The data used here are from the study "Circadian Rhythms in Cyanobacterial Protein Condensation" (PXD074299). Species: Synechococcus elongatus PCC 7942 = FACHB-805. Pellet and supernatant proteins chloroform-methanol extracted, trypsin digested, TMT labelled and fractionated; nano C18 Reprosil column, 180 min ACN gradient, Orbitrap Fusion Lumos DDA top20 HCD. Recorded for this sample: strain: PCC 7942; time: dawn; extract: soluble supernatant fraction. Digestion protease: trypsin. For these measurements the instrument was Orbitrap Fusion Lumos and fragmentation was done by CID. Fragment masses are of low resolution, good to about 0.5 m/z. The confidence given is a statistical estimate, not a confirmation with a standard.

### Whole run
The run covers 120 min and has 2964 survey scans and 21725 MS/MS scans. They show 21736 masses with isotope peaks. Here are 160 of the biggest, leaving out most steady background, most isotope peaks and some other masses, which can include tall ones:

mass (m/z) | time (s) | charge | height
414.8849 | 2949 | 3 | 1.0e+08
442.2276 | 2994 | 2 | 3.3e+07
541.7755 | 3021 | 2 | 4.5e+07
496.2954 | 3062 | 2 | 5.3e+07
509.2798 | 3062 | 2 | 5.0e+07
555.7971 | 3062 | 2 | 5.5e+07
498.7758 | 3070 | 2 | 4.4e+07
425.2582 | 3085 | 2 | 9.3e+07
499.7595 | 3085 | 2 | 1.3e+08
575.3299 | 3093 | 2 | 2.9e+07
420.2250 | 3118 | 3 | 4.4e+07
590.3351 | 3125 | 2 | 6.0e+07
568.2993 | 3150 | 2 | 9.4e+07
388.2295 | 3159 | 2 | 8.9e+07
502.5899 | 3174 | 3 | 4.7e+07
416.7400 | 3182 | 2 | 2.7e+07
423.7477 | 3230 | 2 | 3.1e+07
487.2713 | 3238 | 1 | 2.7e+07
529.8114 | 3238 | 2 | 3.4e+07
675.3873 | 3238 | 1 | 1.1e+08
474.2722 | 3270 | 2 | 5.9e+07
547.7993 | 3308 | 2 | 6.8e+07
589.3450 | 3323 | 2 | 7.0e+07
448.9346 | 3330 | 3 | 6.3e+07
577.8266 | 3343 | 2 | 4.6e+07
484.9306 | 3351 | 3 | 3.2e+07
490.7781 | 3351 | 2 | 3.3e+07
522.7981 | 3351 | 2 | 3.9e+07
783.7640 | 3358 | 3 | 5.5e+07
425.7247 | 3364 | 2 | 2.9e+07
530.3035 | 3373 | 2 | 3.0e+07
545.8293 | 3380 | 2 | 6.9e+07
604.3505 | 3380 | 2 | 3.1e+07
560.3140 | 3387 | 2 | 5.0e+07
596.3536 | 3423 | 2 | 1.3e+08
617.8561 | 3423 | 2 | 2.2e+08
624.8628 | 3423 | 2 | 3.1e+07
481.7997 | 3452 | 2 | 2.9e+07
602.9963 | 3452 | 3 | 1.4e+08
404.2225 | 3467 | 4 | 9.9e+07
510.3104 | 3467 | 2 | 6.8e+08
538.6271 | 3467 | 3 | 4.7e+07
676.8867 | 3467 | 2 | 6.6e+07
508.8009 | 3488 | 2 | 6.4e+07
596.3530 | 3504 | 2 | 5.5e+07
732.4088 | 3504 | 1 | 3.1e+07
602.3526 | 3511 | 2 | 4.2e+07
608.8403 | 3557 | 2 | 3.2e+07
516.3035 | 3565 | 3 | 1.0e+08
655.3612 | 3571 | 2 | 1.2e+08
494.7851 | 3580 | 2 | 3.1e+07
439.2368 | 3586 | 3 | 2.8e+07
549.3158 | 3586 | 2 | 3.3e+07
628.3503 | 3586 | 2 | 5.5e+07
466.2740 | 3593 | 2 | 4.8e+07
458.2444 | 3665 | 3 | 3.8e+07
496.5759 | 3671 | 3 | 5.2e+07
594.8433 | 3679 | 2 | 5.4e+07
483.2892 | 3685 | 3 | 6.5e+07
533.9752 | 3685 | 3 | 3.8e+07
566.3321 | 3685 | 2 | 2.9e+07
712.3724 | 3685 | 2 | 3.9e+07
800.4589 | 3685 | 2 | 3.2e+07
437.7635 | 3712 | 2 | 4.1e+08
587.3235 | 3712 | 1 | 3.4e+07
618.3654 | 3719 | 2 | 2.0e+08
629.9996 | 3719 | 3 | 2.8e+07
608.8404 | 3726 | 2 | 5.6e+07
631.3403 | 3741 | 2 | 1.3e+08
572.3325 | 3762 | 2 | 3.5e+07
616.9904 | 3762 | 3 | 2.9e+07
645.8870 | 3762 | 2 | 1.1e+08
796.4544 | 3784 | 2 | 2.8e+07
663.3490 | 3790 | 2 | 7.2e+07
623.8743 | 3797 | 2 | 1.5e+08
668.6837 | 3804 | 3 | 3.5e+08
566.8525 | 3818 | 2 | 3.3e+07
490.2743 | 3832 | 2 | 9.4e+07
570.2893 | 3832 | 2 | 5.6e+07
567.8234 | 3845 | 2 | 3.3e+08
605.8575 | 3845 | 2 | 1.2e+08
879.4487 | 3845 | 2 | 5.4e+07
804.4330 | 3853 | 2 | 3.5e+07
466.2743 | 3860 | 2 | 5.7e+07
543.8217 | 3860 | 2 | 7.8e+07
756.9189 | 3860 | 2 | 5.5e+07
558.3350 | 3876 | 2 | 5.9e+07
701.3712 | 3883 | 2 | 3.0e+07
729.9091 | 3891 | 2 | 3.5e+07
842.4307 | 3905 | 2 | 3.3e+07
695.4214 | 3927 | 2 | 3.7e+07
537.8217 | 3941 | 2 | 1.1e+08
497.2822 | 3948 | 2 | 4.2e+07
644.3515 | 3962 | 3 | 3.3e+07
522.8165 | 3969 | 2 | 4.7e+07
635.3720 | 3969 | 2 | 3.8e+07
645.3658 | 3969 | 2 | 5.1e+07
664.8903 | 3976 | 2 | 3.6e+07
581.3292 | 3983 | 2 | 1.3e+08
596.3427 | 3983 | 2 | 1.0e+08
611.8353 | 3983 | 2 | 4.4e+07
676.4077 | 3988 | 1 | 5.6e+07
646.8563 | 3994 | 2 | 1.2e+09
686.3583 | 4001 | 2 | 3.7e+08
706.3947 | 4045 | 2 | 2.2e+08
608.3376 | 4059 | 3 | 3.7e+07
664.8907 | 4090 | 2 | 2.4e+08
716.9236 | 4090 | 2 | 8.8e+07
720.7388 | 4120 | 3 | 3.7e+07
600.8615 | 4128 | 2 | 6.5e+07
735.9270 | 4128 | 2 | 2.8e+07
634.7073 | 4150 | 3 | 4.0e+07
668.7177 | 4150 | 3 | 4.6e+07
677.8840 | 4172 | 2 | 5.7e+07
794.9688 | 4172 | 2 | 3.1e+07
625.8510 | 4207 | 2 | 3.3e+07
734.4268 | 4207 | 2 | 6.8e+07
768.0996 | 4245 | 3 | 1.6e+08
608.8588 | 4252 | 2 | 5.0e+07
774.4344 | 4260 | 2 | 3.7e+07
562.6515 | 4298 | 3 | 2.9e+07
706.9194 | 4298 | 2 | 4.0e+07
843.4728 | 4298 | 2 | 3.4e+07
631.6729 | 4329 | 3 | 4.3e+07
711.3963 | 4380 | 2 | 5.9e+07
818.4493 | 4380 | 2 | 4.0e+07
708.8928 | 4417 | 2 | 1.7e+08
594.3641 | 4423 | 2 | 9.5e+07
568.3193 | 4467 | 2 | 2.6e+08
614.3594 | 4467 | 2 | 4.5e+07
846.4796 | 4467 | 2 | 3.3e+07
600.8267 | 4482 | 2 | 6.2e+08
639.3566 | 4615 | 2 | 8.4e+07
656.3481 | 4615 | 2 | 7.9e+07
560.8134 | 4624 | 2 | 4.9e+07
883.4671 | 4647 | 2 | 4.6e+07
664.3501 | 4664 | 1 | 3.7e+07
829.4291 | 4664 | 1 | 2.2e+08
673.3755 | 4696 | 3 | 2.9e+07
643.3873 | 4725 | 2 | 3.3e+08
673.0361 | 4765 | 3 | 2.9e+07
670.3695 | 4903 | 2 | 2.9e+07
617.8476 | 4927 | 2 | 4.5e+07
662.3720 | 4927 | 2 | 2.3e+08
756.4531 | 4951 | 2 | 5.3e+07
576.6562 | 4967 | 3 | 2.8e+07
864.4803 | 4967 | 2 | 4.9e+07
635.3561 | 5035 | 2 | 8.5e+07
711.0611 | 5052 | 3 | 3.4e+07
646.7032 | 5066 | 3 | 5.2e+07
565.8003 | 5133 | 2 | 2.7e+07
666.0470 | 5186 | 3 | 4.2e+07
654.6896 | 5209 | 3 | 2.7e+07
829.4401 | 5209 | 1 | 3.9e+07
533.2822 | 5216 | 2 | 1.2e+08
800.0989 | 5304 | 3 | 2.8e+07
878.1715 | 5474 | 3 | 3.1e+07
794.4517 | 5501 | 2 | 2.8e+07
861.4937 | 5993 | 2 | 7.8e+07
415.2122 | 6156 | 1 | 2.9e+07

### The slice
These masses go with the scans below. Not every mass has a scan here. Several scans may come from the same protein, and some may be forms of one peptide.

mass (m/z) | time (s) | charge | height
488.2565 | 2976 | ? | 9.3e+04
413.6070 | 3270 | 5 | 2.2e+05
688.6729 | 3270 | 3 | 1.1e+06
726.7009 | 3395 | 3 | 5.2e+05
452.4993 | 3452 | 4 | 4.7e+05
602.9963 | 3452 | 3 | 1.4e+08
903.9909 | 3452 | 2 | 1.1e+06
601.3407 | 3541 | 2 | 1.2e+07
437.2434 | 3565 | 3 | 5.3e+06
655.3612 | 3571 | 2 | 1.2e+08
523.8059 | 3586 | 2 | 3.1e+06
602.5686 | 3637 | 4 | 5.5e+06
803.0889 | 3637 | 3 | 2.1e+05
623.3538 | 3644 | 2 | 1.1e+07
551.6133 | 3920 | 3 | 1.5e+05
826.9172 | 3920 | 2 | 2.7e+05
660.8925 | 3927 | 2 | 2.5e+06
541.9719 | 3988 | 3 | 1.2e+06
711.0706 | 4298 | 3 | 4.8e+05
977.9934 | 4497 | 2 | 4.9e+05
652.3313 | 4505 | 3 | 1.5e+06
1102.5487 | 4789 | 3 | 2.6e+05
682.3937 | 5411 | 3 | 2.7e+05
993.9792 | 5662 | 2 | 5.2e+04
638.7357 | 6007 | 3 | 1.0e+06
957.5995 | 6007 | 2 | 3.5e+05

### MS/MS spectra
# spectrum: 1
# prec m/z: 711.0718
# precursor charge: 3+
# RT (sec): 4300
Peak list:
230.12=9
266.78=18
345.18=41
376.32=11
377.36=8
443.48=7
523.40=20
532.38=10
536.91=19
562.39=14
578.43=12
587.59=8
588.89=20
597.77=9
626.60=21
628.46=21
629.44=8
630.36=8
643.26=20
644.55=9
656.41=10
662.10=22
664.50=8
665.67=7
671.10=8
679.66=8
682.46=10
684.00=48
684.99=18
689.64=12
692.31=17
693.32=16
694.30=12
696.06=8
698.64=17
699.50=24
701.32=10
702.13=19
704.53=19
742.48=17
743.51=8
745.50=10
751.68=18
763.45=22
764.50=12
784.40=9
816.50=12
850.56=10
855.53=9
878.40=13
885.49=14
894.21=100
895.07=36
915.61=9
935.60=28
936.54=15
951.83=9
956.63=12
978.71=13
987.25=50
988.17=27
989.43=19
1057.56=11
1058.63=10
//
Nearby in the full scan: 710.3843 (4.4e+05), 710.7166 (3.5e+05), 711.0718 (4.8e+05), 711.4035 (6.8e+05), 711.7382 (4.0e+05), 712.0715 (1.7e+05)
Proposed peptide: (+229.16)-N(+0.98)GQIVQSEIVWDRK(+229.16)
Confidence: fairly confident, 90%
Could also be: none
Identified fragments:
| m/z | ion |
|---|---|
| 345.18 | b1 |
| 376.32 | y1 |
| 532.38 | y2 |
| 587.59 | y7²⁺ |
| 630.36 | y3-NH3 |
| 643.26 | b4 |
| 742.48 | b5 |
| 743.51 | b5 M+1 |
| 878.40 | b13²⁺ |
| 894.21 | y13²⁺ |

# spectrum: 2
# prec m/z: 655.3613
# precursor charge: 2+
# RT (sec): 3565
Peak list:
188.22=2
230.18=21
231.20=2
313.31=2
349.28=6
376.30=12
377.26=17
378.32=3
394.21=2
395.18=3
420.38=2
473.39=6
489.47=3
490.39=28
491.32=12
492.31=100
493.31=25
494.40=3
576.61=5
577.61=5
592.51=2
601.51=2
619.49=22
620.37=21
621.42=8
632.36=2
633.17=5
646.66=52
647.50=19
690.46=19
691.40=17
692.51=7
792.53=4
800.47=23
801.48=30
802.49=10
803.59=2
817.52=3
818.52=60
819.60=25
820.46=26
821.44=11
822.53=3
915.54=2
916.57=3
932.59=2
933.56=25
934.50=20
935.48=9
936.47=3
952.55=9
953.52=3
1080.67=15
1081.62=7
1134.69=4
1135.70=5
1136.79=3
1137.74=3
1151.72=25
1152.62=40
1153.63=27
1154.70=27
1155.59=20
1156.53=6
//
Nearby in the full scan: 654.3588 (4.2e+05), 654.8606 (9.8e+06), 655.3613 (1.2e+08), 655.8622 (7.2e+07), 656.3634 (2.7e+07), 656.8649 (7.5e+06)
Proposed peptide: (+229.16)-FDQAENK(+229.16)
Confidence: confident, 99%
Could also be: none
Identified fragments:
| m/z | ion |
|---|---|
| 349.28 | a1 |
| 376.30 | y1 |
| 377.26 | b1 |
| 378.32 | b1 M+1 |
| 473.39 | y2-NH3 |
| 490.39 | y2 |
| 491.32 | y2 M+1 |
| 492.31 | b2 |
| 493.31 | b2 M+1 |
| 601.51 | y3-H2O |
| 619.49 | y3 |
| 620.37 | b3 |
| 621.42 | b3 M+1 |
| 646.66 | p-H2O²⁺ |
| 690.46 | y4 |
| 792.53 | a5 |
| 800.47 | y5-H2O |
| 801.48 | y5-NH3 |
| 818.52 | y5 |
| 819.60 | y5 M+1 |
| 820.46 | b5 |
| 821.44 | b5 M+1 |
| 915.54 | y6-H2O |
| 933.56 | y6 |
| 934.50 | b6 |
| 935.48 | b6 M+1 |

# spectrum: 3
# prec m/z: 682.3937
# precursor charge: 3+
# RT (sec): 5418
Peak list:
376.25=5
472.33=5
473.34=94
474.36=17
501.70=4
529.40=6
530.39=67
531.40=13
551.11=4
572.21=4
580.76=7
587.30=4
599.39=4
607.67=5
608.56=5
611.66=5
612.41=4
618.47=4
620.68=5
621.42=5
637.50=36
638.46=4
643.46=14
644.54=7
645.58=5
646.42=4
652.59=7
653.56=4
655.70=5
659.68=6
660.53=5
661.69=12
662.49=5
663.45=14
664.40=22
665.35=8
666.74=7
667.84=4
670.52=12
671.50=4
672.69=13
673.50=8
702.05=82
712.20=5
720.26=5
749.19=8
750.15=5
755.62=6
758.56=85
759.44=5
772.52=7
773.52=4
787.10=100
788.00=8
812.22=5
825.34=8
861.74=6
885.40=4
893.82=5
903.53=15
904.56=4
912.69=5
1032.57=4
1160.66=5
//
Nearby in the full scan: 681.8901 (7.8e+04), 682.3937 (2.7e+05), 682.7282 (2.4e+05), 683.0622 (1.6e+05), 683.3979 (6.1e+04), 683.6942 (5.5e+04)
Proposed peptide: (+229.16)-FVEQAVEQLELGPK(+229.16)
Confidence: confident, 99%
Could also be: none
Identified fragments:
| m/z | ion |
|---|---|
| 376.25 | y1 |
| 473.34 | y2 |
| 474.36 | y2 M+1 |
| 530.39 | y3 |
| 531.40 | y3 M+1 |
| 621.42 | y9²⁺ |
| 637.50 | b9²⁺ |
| 643.46 | y4 |
| 644.54 | y4 M+1 |
| 702.05 | b10²⁺ |
| 758.56 | b11²⁺ |
| 772.52 | y5 |
| 773.52 | y5 M+1 |
| 787.10 | b12²⁺ |
| 903.53 | b6 |
| 904.56 | b6 M+1 |
| 1032.57 | b7 |
| 1160.66 | b8 |

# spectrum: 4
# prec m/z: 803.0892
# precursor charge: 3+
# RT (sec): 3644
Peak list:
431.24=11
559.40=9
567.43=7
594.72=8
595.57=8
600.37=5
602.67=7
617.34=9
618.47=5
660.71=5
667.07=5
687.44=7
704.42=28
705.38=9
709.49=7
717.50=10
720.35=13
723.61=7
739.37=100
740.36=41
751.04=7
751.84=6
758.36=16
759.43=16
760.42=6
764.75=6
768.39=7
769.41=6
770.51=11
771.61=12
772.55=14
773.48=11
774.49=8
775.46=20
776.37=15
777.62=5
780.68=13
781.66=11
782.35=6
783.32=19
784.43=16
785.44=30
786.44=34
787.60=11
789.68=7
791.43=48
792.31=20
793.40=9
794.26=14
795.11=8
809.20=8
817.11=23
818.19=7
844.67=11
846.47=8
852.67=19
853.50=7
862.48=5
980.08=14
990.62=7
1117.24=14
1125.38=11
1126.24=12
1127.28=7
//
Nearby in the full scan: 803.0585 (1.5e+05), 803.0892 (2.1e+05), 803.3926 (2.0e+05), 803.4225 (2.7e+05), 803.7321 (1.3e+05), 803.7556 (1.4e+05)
Proposed peptide: (+229.16)-WNSGREEEGGNLGYK(+229.16)PR
Confidence: fairly confident, 90%
Could also be: none
Identified fragments:
| m/z | ion |
|---|---|
| 567.43 | y8²⁺ |
| 617.34 | b3 |
| 618.47 | b3 M+1 |
| 723.61 | b11²⁺ |
| 775.46 | y4-NH3 |
| 789.68 | y12²⁺ |
| 1117.24 | b16²⁺ |

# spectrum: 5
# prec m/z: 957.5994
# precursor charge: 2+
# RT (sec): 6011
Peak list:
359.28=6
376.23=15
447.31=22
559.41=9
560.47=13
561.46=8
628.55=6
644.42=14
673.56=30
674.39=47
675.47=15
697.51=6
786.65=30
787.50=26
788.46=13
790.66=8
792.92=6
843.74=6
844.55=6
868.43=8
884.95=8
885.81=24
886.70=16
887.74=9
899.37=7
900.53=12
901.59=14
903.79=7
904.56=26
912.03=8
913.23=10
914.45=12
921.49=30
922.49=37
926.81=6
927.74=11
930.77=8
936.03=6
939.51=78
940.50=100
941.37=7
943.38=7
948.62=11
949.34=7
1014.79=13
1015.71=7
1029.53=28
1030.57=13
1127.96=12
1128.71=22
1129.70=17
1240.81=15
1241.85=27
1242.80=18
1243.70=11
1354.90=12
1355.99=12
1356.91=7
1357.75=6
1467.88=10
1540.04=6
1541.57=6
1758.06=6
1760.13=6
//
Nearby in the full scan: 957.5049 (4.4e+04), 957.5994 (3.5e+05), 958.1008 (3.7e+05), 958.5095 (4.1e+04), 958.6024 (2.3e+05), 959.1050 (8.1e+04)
Proposed peptide: (+229.16)-ELSDLLEVLLLAK(+229.16)
Confidence: confident, 99%
Could also be: none
Identified fragments:
| m/z | ion |
|---|---|
| 376.23 | y1 |
| 447.31 | y2 |
| 559.41 | b3 |
| 560.47 | y3 |
| 673.56 | y4 |
| 674.39 | b4 |
| 675.47 | b4 M+1 |
| 786.65 | y5 |
| 787.50 | b5 |
| 788.46 | b5 M+1 |
| 885.81 | y6 |
| 886.70 | y6 M+1 |
| 900.53 | b6 |
| 948.62 | p-H2O²⁺ |
| 1014.79 | y7 |
| 1015.71 | y7 M+1 |
| 1029.53 | b7 |
| 1030.57 | b7 M+1 |
| 1127.96 | y8 |
| 1128.71 | b8 |
| 1129.70 | b8 M+1 |
| 1240.81 | y9 |
| 1241.85 | b9 |
| 1242.80 | b9 M+1 |
| 1354.90 | b10 |
| 1355.99 | y10 |
| 1356.91 | y10 M+1 |
| 1467.88 | b11 |

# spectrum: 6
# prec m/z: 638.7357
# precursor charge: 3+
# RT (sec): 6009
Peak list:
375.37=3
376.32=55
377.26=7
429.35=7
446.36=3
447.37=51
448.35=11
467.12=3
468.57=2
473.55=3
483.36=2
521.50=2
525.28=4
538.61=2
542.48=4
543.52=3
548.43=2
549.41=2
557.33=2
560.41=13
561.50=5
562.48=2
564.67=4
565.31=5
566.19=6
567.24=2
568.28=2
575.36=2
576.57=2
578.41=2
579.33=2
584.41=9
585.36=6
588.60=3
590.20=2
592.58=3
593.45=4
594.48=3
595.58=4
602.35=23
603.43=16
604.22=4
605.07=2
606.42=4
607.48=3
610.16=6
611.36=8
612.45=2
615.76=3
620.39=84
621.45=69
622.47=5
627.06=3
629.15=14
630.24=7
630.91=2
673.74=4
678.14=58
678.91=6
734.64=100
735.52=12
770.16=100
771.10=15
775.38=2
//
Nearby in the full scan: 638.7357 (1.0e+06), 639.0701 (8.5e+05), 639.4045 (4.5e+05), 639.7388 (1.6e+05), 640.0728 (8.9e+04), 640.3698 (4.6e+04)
Same neutral mass as scan 5, in a different charge state and at about the same time. Recurring here: that scan's y1, y2 and y3.
Proposed peptide: (+229.16)-ELSDLLEVLLLAK(+229.16)
Confidence: fairly confident, 95%
Could also be: none
Identified fragments:
| m/z | ion |
|---|---|
| 376.32 | y1 |
| 377.26 | y1 M+1 |
| 447.37 | y2 |
| 448.35 | y2 M+1 |
| 560.41 | y3 |
| 561.50 | y3 M+1 |
| 678.14 | b10²⁺ |
| 734.64 | b11²⁺ |
| 770.16 | b12²⁺ |

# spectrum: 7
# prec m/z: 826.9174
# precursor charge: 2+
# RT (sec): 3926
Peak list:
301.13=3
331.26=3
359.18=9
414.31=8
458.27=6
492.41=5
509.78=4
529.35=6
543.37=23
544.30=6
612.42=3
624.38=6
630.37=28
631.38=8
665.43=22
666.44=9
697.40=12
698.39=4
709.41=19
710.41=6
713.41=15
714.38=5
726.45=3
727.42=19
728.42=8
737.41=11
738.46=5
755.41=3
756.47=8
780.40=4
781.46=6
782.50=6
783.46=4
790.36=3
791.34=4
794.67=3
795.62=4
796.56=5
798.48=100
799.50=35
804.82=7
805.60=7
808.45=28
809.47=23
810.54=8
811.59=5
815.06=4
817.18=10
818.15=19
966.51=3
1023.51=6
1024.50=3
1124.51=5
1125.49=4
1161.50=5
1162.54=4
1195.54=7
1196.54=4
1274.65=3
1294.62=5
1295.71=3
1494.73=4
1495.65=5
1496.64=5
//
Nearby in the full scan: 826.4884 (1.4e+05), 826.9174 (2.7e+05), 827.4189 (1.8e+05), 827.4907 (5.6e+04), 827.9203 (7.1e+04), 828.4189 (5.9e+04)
Proposed peptide: (+229.16)-EVATGGQC(+57.02)ELGFR
Confidence: fairly confident, 90%
Could also be: none
Identified fragments:
| m/z | ion |
|---|---|
| 331.26 | a1 |
| 359.18 | b1 |
| 458.27 | b2 |
| 492.41 | y4 |
| 529.35 | b3 |
| 612.42 | b4-H2O |
| 630.37 | b4 |
| 631.38 | b4 M+1 |
| 726.45 | b6-H2O |
| 781.46 | y6 |
| 818.15 | p-H2O²⁺ |
| 966.51 | y8 |
| 1023.51 | y9 |
| 1024.50 | y9 M+1 |
| 1124.51 | y10 |
| 1125.49 | y10 M+1 |
| 1161.50 | b9 |
| 1162.54 | b9 M+1 |
| 1195.54 | y11 |
| 1196.54 | y11 M+1 |
| 1274.65 | b10 |
| 1294.62 | y12 |
| 1295.71 | y12 M+1 |

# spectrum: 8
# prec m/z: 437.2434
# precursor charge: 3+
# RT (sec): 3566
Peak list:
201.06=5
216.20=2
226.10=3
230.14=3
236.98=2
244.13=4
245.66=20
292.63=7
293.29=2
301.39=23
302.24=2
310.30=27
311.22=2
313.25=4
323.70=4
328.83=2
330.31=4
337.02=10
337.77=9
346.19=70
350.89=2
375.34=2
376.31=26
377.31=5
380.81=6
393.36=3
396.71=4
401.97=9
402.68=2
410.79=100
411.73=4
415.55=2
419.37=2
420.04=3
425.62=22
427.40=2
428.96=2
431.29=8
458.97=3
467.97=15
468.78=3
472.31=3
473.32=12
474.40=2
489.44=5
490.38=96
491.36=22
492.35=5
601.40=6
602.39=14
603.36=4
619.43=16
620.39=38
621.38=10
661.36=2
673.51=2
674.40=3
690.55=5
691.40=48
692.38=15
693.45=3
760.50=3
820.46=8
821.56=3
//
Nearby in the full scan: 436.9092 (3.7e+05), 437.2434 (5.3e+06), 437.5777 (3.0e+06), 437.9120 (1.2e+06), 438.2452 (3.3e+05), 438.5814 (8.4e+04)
The same neutral mass as scan 2, at another charge and at about the same time. Shared peaks include scan 2's b3, b5, y1, y2, y3 and y4.
Proposed peptide: (+229.16)-FDQAENK(+229.16)
Confidence: confident, 99%
Could also be: none
Identified fragments:
| m/z | ion |
|---|---|
| 245.66 | y2²⁺ |
| 310.30 | y3²⁺ |
| 346.19 | b4²⁺ or y4²⁺ |
| 376.31 | y1 |
| 401.97 | b5-H2O²⁺ |
| 410.79 | b5²⁺ |
| 431.29 | p-H2O³⁺ |
| 467.97 | b6²⁺ |
| 472.31 | y2-H2O |
| 473.32 | y2-NH3 |
| 474.40 | y2-NH3 M+1 |
| 490.38 | y2 |
| 491.36 | y2 M+1 |
| 601.40 | y3-H2O |
| 602.39 | b3-H2O or y3-NH3 |
| 619.43 | y3 |
| 620.39 | b3 |
| 621.38 | b3 M+1 |
| 674.40 | b4-NH3 |
| 690.55 | y4 |
| 691.40 | b4 |
| 692.38 | b4 M+1 |
| 820.46 | b5 |
| 821.56 | b5 M+1 |

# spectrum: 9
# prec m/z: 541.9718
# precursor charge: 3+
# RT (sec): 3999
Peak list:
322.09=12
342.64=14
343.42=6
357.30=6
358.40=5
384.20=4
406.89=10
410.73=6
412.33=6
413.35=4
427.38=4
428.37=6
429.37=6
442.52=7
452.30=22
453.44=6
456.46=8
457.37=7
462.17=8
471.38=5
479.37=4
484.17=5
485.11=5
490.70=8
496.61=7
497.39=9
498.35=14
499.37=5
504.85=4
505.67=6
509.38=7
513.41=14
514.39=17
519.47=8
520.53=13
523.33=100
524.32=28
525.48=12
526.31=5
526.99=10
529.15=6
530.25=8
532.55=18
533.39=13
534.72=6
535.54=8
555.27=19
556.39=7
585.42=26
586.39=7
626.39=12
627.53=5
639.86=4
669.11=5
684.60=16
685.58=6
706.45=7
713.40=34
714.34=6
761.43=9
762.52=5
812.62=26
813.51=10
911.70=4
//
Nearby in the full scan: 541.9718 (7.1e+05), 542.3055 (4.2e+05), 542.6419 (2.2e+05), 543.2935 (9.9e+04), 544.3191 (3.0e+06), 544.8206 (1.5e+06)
Proposed peptide: (+229.16)-LELVQVSAGDHAR
Confidence: fairly confident, 85%
Could also be: none
Identified fragments:
| m/z | ion |
|---|---|
| 357.30 | y7²⁺ |
| 406.89 | y8²⁺ |
| 456.46 | b6²⁺ |
| 498.35 | y4 |
| 499.37 | y4 M+1 |
| 520.53 | y10²⁺ |
| 555.27 | y5 |
| 556.39 | y5 M+1 |
| 585.42 | b3 |
| 586.39 | b3 M+1 |
| 626.39 | y6 |
| 627.53 | y6 M+1 |
| 684.60 | b4 |
| 685.58 | b4 M+1 |
| 713.40 | y7 |
| 714.34 | y7 M+1 |
| 812.62 | b5 |
| 813.51 | b5 M+1 |
| 911.70 | b6 |

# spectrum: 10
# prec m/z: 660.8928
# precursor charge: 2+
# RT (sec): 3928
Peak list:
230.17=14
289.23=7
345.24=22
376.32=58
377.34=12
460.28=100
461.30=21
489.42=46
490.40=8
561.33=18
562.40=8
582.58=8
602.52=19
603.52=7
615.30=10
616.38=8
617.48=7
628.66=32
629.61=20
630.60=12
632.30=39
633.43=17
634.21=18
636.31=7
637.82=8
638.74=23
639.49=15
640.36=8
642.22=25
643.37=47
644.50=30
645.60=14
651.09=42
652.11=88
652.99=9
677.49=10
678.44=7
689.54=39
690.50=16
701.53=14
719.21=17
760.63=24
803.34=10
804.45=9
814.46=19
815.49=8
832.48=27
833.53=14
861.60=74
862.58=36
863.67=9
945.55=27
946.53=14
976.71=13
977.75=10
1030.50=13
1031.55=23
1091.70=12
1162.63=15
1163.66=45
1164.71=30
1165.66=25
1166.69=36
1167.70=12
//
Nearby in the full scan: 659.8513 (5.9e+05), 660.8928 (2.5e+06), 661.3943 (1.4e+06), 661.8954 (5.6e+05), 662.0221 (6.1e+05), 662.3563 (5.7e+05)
Proposed peptide: (+229.16)-DDTASILK(+229.16)
Confidence: confident, 99%
Could also be: none
Identified fragments:
| m/z | ion |
|---|---|
| 345.24 | b1 |
| 376.32 | y1 |
| 377.34 | y1 M+1 |
| 460.28 | b2 |
| 461.30 | b2 M+1 |
| 489.42 | y2 |
| 490.40 | y2 M+1 |
| 561.33 | b3 |
| 562.40 | b3 M+1 |
| 602.52 | y3 |
| 603.52 | y3 M+1 |
| 632.30 | b4 |
| 633.43 | b4 M+1 |
| 652.11 | p-H2O²⁺ |
| 689.54 | y4 |
| 690.50 | y4 M+1 |
| 760.63 | y5 |
| 814.46 | b6-H2O |
| 832.48 | b6 |
| 833.53 | b6 M+1 |
| 861.60 | y6 |
| 862.58 | y6 M+1 |
| 945.55 | b7 |
| 946.53 | b7 M+1 |
| 976.71 | y7 |
| 977.75 | y7 M+1 |

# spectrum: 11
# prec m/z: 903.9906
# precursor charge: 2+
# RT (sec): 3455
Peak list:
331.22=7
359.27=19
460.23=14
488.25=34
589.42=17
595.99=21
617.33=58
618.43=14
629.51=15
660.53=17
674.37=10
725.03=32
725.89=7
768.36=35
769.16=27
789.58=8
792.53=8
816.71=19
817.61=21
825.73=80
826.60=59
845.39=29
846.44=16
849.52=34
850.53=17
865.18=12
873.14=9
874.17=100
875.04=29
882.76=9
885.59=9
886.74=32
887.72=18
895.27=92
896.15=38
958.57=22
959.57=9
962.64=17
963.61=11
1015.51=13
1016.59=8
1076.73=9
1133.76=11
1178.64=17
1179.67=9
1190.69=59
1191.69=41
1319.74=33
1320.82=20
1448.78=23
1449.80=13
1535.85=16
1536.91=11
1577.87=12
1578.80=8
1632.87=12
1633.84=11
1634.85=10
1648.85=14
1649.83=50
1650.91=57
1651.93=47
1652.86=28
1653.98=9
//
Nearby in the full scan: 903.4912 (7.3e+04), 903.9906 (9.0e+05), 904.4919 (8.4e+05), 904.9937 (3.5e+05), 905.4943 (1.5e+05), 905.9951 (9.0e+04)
Proposed peptide: (+229.16)-EEEGGNLGYK(+229.16)PR
Confidence: confident, 99%
Could also be: none
Identified fragments:
| m/z | ion |
|---|---|
| 331.22 | a1 |
| 359.27 | b1 |
| 460.23 | a2 |
| 488.25 | b2 |
| 589.42 | a3 |
| 595.99 | y9²⁺ |
| 617.33 | b3 |
| 618.43 | b3 M+1 |
| 629.51 | y3 |
| 660.53 | y10²⁺ |
| 674.37 | b4 |
| 725.03 | y11²⁺ |
| 768.36 | b10²⁺ |
| 792.53 | y4 |
| 845.39 | b6 |
| 846.44 | b6 M+1 |
| 849.52 | y5 |
| 850.53 | y5 M+1 |
| 895.27 | p-H2O²⁺ |
| 958.57 | b7 |
| 959.57 | b7 M+1 |
| 962.64 | y6 |
| 963.61 | y6 M+1 |
| 1015.51 | b8 |
| 1016.59 | b8 M+1 |
| 1076.73 | y7 |
| 1133.76 | y8 |
| 1178.64 | b9 |
| 1179.67 | b9 M+1 |
| 1190.69 | y9 |
| 1191.69 | y9 M+1 |
| 1319.74 | y10 |
| 1320.82 | y10 M+1 |
| 1448.78 | y11 |
| 1449.80 | y11 M+1 |
| 1535.85 | b10 |
| 1536.91 | b10 M+1 |
| 1632.87 | b11 |
| 1633.84 | b11 M+1 |

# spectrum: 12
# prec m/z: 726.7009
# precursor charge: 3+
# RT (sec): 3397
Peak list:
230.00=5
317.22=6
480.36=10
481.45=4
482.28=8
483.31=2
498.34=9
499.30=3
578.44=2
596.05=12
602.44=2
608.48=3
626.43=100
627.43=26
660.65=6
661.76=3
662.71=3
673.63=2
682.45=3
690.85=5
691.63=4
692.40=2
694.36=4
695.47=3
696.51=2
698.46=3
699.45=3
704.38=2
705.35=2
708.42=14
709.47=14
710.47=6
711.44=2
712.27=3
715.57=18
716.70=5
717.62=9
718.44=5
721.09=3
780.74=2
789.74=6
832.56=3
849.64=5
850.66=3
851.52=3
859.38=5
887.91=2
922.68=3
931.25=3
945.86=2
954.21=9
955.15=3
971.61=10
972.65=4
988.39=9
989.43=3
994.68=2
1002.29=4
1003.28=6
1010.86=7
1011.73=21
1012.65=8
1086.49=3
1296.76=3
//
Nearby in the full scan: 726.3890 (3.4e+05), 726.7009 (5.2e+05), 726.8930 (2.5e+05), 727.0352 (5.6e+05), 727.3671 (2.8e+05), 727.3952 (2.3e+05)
Relative to scan 11, this peptide measures about 371.11 Da heavier. Recurring here: scan 11's y5, y9²⁺ and y10²⁺. Shifted by that mass, divided by the ion's charge: that scan's b2 to 859.38 (b7 here), b3 to 988.39 (b8 here), b10²⁺ to 954.21 (b15²⁺ here).
Proposed peptide: WNSGREEEGGNLGYK(+229.16)PR
Confidence: tentative, 60%
Could also be: none
Identified fragments:
| m/z | ion |
|---|---|
| 482.28 | y6²⁺ |
| 596.05 | y9²⁺ |
| 626.43 | y15³⁺ |
| 660.65 | y10²⁺ |
| 712.27 | b6-H2O |
| 849.64 | y5 |
| 850.66 | y5 M+1 |
| 859.38 | b7 |
| 954.21 | b15²⁺ |
| 988.39 | b8 |
| 989.43 | b8 M+1 |

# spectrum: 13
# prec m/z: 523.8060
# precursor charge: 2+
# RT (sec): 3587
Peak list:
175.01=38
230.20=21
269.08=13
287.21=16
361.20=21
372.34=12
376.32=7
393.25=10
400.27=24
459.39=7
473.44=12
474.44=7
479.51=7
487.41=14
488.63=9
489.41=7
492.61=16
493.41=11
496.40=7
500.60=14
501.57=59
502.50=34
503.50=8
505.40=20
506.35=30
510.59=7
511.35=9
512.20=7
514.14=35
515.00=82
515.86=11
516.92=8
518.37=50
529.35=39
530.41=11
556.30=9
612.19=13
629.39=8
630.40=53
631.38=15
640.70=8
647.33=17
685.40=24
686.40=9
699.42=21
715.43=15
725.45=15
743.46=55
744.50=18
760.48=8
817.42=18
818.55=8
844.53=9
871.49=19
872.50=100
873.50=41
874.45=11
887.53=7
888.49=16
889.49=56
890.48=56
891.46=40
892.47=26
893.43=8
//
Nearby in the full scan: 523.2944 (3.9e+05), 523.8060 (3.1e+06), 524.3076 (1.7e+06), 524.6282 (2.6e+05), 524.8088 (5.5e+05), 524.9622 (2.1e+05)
Proposed peptide: (+229.16)-GIETIER
Confidence: confident, 99%
Could also be: none
Identified fragments:
| m/z | ion |
|---|---|
| 175.01 | y1 |
| 287.21 | b1 |
| 372.34 | a2 |
| 400.27 | b2 |
| 511.35 | b3-H2O |
| 515.00 | p-H2O²⁺ |
| 518.37 | y4 |
| 529.35 | b3 |
| 530.41 | b3 M+1 |
| 630.40 | b4 |
| 631.38 | b4 M+1 |
| 647.33 | y5 |
| 715.43 | a5 |
| 725.45 | b5-H2O |
| 743.46 | b5 |
| 744.50 | b5 M+1 |
| 760.48 | y6 |
| 844.53 | a6 |
| 872.50 | b6 |
| 873.50 | b6 M+1 |

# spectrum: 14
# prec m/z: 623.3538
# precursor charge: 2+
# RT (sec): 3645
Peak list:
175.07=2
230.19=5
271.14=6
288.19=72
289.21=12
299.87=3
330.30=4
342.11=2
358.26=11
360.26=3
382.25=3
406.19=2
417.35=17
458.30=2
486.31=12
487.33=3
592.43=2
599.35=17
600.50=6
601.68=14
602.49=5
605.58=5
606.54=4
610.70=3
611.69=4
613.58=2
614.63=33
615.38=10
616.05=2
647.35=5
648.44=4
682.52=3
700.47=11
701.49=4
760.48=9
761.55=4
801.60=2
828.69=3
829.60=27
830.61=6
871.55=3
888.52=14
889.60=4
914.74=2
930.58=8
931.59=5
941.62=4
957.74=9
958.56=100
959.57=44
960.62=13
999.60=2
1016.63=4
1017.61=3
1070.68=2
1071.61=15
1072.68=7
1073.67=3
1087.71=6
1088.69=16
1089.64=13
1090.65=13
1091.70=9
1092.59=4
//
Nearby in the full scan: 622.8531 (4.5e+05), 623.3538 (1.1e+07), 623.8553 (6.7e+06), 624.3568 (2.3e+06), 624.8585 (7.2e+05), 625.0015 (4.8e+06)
Proposed peptide: (+229.16)-QQLTEEIR
Confidence: confident, 99%
Could also be: none
Identified fragments:
| m/z | ion |
|---|---|
| 175.07 | y1 |
| 271.14 | y2-NH3 |
| 288.19 | y2 |
| 330.30 | a1 |
| 358.26 | b1 |
| 417.35 | y3 |
| 458.30 | a2 |
| 486.31 | b2 |
| 487.33 | b2 M+1 |
| 599.35 | b3 |
| 600.50 | b3 M+1 |
| 614.63 | p-H2O²⁺ |
| 647.35 | y5 |
| 682.52 | b4-H2O |
| 700.47 | b4 |
| 701.49 | b4 M+1 |
| 760.48 | y6 |
| 761.55 | y6 M+1 |
| 829.60 | b5 |
| 830.61 | b5 M+1 |
| 871.55 | y7-NH3 |
| 888.52 | y7 |
| 889.60 | y7 M+1 |
| 930.58 | a6 |
| 958.56 | b6 |
| 959.57 | b6 M+1 |
| 1071.61 | b7 |
| 1072.68 | b7 M+1 |

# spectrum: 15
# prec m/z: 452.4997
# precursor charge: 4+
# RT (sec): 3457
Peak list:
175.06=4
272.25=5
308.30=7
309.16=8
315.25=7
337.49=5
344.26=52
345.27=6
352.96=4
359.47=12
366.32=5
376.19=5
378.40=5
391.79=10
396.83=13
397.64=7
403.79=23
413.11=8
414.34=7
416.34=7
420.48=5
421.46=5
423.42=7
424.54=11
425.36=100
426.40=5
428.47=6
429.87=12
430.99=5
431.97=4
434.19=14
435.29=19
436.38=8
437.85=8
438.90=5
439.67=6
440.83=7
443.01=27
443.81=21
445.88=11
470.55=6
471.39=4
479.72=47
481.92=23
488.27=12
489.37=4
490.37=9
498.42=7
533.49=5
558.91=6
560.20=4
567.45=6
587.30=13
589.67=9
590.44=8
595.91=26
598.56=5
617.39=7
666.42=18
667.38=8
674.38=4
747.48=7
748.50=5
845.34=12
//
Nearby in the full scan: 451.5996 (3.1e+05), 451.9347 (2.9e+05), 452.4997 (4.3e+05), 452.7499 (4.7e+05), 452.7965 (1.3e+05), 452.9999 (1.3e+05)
Same neutral mass as scan 11, in a different charge state and at about the same time. The peaks in common include scan 11's b2, b3, b4, b6 and y9²⁺.
Proposed peptide: (+229.16)-EEEGGNLGYK(+229.16)PR
Confidence: confident, 99%
Could also be: none
Identified fragments:
| m/z | ion |
|---|---|
| 175.06 | y1 |
| 272.25 | y2 |
| 396.83 | y4²⁺ |
| 425.36 | y5²⁺ |
| 479.72 | b7²⁺ |
| 481.92 | y6²⁺ |
| 488.27 | b2 |
| 489.37 | b2 M+1 |
| 567.45 | y8²⁺ |
| 589.67 | b9²⁺ |
| 595.91 | y9²⁺ |
| 617.39 | b3 |
| 674.38 | b4 |
| 845.34 | b6 |

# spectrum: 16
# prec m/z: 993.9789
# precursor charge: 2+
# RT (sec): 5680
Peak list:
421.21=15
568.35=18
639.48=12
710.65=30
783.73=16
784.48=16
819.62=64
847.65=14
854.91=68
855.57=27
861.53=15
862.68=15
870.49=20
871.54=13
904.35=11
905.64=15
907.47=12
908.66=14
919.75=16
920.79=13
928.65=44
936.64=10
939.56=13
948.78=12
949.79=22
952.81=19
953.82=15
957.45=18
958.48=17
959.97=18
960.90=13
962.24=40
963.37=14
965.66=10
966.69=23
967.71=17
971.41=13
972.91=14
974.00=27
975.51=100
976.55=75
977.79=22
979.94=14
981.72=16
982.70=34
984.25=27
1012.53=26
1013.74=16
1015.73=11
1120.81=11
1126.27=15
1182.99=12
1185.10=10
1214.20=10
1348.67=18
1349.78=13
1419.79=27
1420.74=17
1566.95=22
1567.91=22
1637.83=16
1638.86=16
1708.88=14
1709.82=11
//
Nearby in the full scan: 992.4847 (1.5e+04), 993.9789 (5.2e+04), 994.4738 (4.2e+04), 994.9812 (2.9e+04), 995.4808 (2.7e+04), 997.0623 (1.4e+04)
Proposed peptide: (+229.16)-C(+57.02)PDATSNPYLAFAAM(+15.99)L
Confidence: fairly confident, 90%
Could also be: none
Identified fragments:
| m/z | ion |
|---|---|
| 421.21 | y4 |
| 568.35 | y5 |
| 639.48 | y6 |
| 861.53 | b6 |
| 957.45 | b7-H2O |
| 975.51 | b7 |
| 976.55 | b7 M+1 |
| 1012.53 | y9 |
| 1348.67 | b10 |
| 1349.78 | b10 M+1 |
| 1419.79 | b11 |
| 1420.74 | b11 M+1 |
| 1566.95 | b12 |
| 1567.91 | b12 M+1 |
| 1637.83 | b13 |
| 1638.86 | b13 M+1 |
| 1708.88 | b14 |
| 1709.82 | b14 M+1 |

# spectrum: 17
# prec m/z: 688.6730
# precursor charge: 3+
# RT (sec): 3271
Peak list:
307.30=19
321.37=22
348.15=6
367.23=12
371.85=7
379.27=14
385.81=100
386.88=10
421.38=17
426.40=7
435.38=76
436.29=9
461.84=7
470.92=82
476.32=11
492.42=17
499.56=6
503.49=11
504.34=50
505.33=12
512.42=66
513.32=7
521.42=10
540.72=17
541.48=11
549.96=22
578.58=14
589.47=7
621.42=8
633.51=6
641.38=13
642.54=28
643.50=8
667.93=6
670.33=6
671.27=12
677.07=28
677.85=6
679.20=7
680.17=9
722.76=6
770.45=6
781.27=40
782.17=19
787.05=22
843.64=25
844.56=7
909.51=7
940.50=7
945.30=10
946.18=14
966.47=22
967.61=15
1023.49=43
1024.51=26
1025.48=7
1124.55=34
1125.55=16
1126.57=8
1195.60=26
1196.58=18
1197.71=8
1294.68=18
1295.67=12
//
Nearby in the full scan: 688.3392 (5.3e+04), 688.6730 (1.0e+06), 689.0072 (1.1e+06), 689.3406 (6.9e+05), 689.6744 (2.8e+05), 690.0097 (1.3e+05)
Compared with scan 7, the neutral mass is about 411.18 Da heavier. The peaks in common include that scan's y4, y8, y9, y10, y11 and y12. Shifted by that mass: that scan's b1 to 770.45 (b4 here), b3 to 940.50 (b6 here).
Proposed peptide: (+229.16)-HHHEVATGGQC(+57.02)ELGFR
Confidence: confident, 99%
Could also be: none
Identified fragments:
| m/z | ion |
|---|---|
| 321.37 | b3²⁺ |
| 367.23 | b1 |
| 379.27 | y3 |
| 385.81 | b4²⁺ |
| 435.38 | b5²⁺ |
| 470.92 | b6²⁺ |
| 476.32 | a2 |
| 492.42 | y4 |
| 503.49 | y9-H2O²⁺ |
| 504.34 | b2 |
| 505.33 | b2 M+1 |
| 512.42 | y9²⁺ |
| 521.42 | b7²⁺ |
| 549.96 | b8²⁺ |
| 578.58 | b9²⁺ |
| 589.47 | y11-H2O²⁺ |
| 621.42 | y5 |
| 633.51 | b10-H2O²⁺ |
| 641.38 | b3 |
| 642.54 | b10²⁺ |
| 770.45 | b4 |
| 781.27 | y6 or y14²⁺ |
| 787.05 | b12²⁺ |
| 843.64 | b13²⁺ |
| 909.51 | y7 |
| 940.50 | b6 |
| 966.47 | y8 |
| 967.61 | y8 M+1 |
| 1023.49 | y9 |
| 1024.51 | y9 M+1 |
| 1124.55 | y10 |
| 1125.55 | y10 M+1 |
| 1195.60 | y11 |
| 1196.58 | y11 M+1 |
| 1294.68 | y12 |
| 1295.67 | y12 M+1 |

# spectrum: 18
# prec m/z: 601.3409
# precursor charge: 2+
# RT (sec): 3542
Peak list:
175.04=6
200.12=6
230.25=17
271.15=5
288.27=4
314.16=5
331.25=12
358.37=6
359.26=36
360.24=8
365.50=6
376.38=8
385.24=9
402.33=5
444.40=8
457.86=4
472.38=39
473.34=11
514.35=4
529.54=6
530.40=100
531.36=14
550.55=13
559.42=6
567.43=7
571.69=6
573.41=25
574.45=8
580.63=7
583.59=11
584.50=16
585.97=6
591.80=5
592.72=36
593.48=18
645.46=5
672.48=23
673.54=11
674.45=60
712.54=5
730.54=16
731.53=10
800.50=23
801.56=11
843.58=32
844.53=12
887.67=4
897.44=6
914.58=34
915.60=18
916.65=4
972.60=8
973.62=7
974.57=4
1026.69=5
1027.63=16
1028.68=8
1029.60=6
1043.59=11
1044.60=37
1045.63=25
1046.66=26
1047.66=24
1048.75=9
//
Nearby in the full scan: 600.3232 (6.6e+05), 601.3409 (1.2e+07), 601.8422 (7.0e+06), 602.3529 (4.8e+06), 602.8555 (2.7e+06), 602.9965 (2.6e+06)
Proposed peptide: (+229.16)-ELEAQNIR
Confidence: confident, 99%
Could also be: none
Identified fragments:
| m/z | ion |
|---|---|
| 288.27 | y2 |
| 331.25 | a1 |
| 359.26 | b1 |
| 360.24 | b1 M+1 |
| 385.24 | y3-NH3 |
| 402.33 | y3 |
| 444.40 | a2 |
| 472.38 | b2 |
| 473.34 | b2 M+1 |
| 530.40 | y4 |
| 531.36 | y4 M+1 |
| 573.41 | a3 |
| 584.50 | y5-NH3 or b3-NH3 |
| 592.72 | p-H2O²⁺ |
| 672.48 | b4 |
| 673.54 | b4 M+1 |
| 712.54 | y6-H2O |
| 730.54 | y6 |
| 731.53 | y6 M+1 |
| 800.50 | b5 |
| 801.56 | b5 M+1 |
| 843.58 | y7 |
| 844.53 | y7 M+1 |
| 897.44 | b6-NH3 |
| 914.58 | b6 |
| 915.60 | b6 M+1 |
| 1027.63 | b7 |
| 1028.68 | b7 M+1 |

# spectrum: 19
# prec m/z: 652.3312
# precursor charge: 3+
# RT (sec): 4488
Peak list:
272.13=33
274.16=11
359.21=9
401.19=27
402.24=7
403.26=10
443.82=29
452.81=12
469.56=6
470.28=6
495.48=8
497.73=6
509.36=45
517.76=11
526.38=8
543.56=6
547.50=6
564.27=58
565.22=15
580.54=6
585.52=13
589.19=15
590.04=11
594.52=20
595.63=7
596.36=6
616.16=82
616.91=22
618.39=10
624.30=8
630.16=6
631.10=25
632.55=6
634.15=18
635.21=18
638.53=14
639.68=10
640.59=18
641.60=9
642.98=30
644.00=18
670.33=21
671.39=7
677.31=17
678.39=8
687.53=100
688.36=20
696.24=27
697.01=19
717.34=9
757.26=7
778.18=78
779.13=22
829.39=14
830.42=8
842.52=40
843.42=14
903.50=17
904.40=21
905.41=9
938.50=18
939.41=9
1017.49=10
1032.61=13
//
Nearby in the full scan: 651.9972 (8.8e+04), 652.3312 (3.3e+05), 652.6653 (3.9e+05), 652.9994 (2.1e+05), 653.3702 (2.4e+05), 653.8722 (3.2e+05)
Proposed peptide: (+229.16)-EPTLSM(+15.99)IC(+57.02)TIYEPR
Confidence: confident, 99%
Could also be: none
Identified fragments:
| m/z | ion |
|---|---|
| 272.13 | y2 |
| 359.21 | b1 |
| 401.19 | y3 |
| 402.24 | y3 M+1 |
| 469.56 | y7²⁺ |
| 509.36 | b7²⁺ |
| 526.38 | y8²⁺ |
| 564.27 | y4 |
| 565.22 | y4 M+1 |
| 589.19 | b8²⁺ |
| 670.33 | b4 |
| 671.39 | b4 M+1 |
| 677.31 | y5 |
| 678.39 | y5 M+1 |
| 687.53 | b10-H2O²⁺ |
| 696.24 | b10²⁺ |
| 757.26 | b5 |
| 778.18 | b11²⁺ or y6 |
| 842.52 | b12²⁺ |
| 904.40 | b6 |
| 905.41 | b6 M+1 |
| 938.50 | y7 |
| 939.41 | y7 M+1 |
| 1017.49 | b7 |

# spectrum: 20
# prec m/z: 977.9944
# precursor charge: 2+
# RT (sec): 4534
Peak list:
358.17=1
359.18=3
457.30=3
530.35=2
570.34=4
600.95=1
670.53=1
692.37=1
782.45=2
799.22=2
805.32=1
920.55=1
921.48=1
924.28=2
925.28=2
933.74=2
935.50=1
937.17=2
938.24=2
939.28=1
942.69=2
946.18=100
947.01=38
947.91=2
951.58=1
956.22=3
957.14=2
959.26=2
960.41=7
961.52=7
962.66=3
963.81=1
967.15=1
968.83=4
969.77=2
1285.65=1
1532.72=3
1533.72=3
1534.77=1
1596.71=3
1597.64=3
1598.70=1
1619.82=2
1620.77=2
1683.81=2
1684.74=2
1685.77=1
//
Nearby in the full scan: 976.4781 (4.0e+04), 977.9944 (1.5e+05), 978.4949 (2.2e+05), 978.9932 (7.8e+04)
Proposed peptide: (+229.16)-EPTLSM(+15.99)IC(+57.02)TIYEPR
Confidence: fairly confident, 90%
Could also be: none
Identified fragments:
| m/z | ion |
|---|---|
| 359.18 | b1 |
| 799.22 | y13²⁺ |
| 938.24 | y7 |
| 939.28 | y7 M+1 |
| 968.83 | p-H2O²⁺ |
| 1596.71 | y13 |
| 1597.64 | y13 M+1 |
| 1683.81 | b12 |
| 1684.74 | b12 M+1 |

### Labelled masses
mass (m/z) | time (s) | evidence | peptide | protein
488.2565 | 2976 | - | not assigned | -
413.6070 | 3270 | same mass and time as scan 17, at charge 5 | (+229.16)-HHHEVATGGQC(+57.02)ELGFR | Glutamine synthetase (Q31L83)
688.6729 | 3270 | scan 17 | (+229.16)-HHHEVATGGQC(+57.02)ELGFR | Glutamine synthetase (Q31L83)
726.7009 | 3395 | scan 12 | WNSGREEEGGNLGYK(+229.16)PR (uncertain) | Glutamine synthetase (Q31L83), if the peptide is right
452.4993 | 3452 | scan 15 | (+229.16)-EEEGGNLGYK(+229.16)PR | Glutamine synthetase (Q31L83)
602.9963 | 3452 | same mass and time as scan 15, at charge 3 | (+229.16)-EEEGGNLGYK(+229.16)PR | Glutamine synthetase (Q31L83)
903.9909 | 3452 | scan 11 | (+229.16)-EEEGGNLGYK(+229.16)PR | Glutamine synthetase (Q31L83)
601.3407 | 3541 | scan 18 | (+229.16)-ELEAQNIR | ppc
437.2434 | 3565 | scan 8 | (+229.16)-FDQAENK(+229.16) | Glutamine synthetase (Q31L83)
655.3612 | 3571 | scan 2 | (+229.16)-FDQAENK(+229.16) | Glutamine synthetase (Q31L83)
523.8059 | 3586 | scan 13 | (+229.16)-GIETIER | C-3 methyl transferase (Q31S80)
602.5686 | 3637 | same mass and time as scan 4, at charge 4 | (+229.16)-WNSGREEEGGNLGYK(+229.16)PR | Glutamine synthetase (Q31L83)
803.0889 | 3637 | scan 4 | (+229.16)-WNSGREEEGGNLGYK(+229.16)PR | Glutamine synthetase (Q31L83)
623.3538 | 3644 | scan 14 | (+229.16)-QQLTEEIR | ppc
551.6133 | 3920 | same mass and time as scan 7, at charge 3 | (+229.16)-EVATGGQC(+57.02)ELGFR | Glutamine synthetase (Q31L83)
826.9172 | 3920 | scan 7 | (+229.16)-EVATGGQC(+57.02)ELGFR | Glutamine synthetase (Q31L83)
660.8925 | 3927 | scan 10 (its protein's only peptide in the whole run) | (+229.16)-DDTASILK(+229.16) | DUF3887 domain-containing protein (Q31QP4) (rests on one peptide)
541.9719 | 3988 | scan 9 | (+229.16)-LELVQVSAGDHAR | leuA
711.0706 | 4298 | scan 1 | (+229.16)-N(+0.98)GQIVQSEIVWDRK(+229.16) | Secretion protein HlyD (Q31KM1)
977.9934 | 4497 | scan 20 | (+229.16)-EPTLSM(+15.99)IC(+57.02)TIYEPR | Glutamine synthetase (Q31L83)
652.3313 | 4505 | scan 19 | (+229.16)-EPTLSM(+15.99)IC(+57.02)TIYEPR | Glutamine synthetase (Q31L83)
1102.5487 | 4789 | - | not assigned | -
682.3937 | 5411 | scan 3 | (+229.16)-FVEQAVEQLELGPK(+229.16) | C-3 methyl transferase (Q31S80)
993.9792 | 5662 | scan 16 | (+229.16)-C(+57.02)PDATSNPYLAFAAM(+15.99)L | Glutamine synthetase (Q31L83)
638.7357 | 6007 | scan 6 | (+229.16)-ELSDLLEVLLLAK(+229.16) | ppc
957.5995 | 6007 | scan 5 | (+229.16)-ELSDLLEVLLLAK(+229.16) | ppc

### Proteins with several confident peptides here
- Scans 2, 4, 7, 8, 11, 15, 16, 17, 19 and 20: 7 peptides of Glutamine synthetase (Synpcc7942_2156, Q31L83). These scans cover residues 85-98, 143-149, 161-177, 212-227 and 364-379 of its 473 residues. Scan 12 may belong here too.
- Scans 3 and 13: 2 peptides of C-3 methyl transferase (Synpcc7942_0057, Q31S80). These scans cover residues 87-100 and 141-147 of its 410 residues.
- Scans 5, 6, 14 and 18: 3 peptides of Phosphoenolpyruvate carboxylase (ppc, P06516). These scans cover residues 282-297 and 622-634 of its 1053 residues.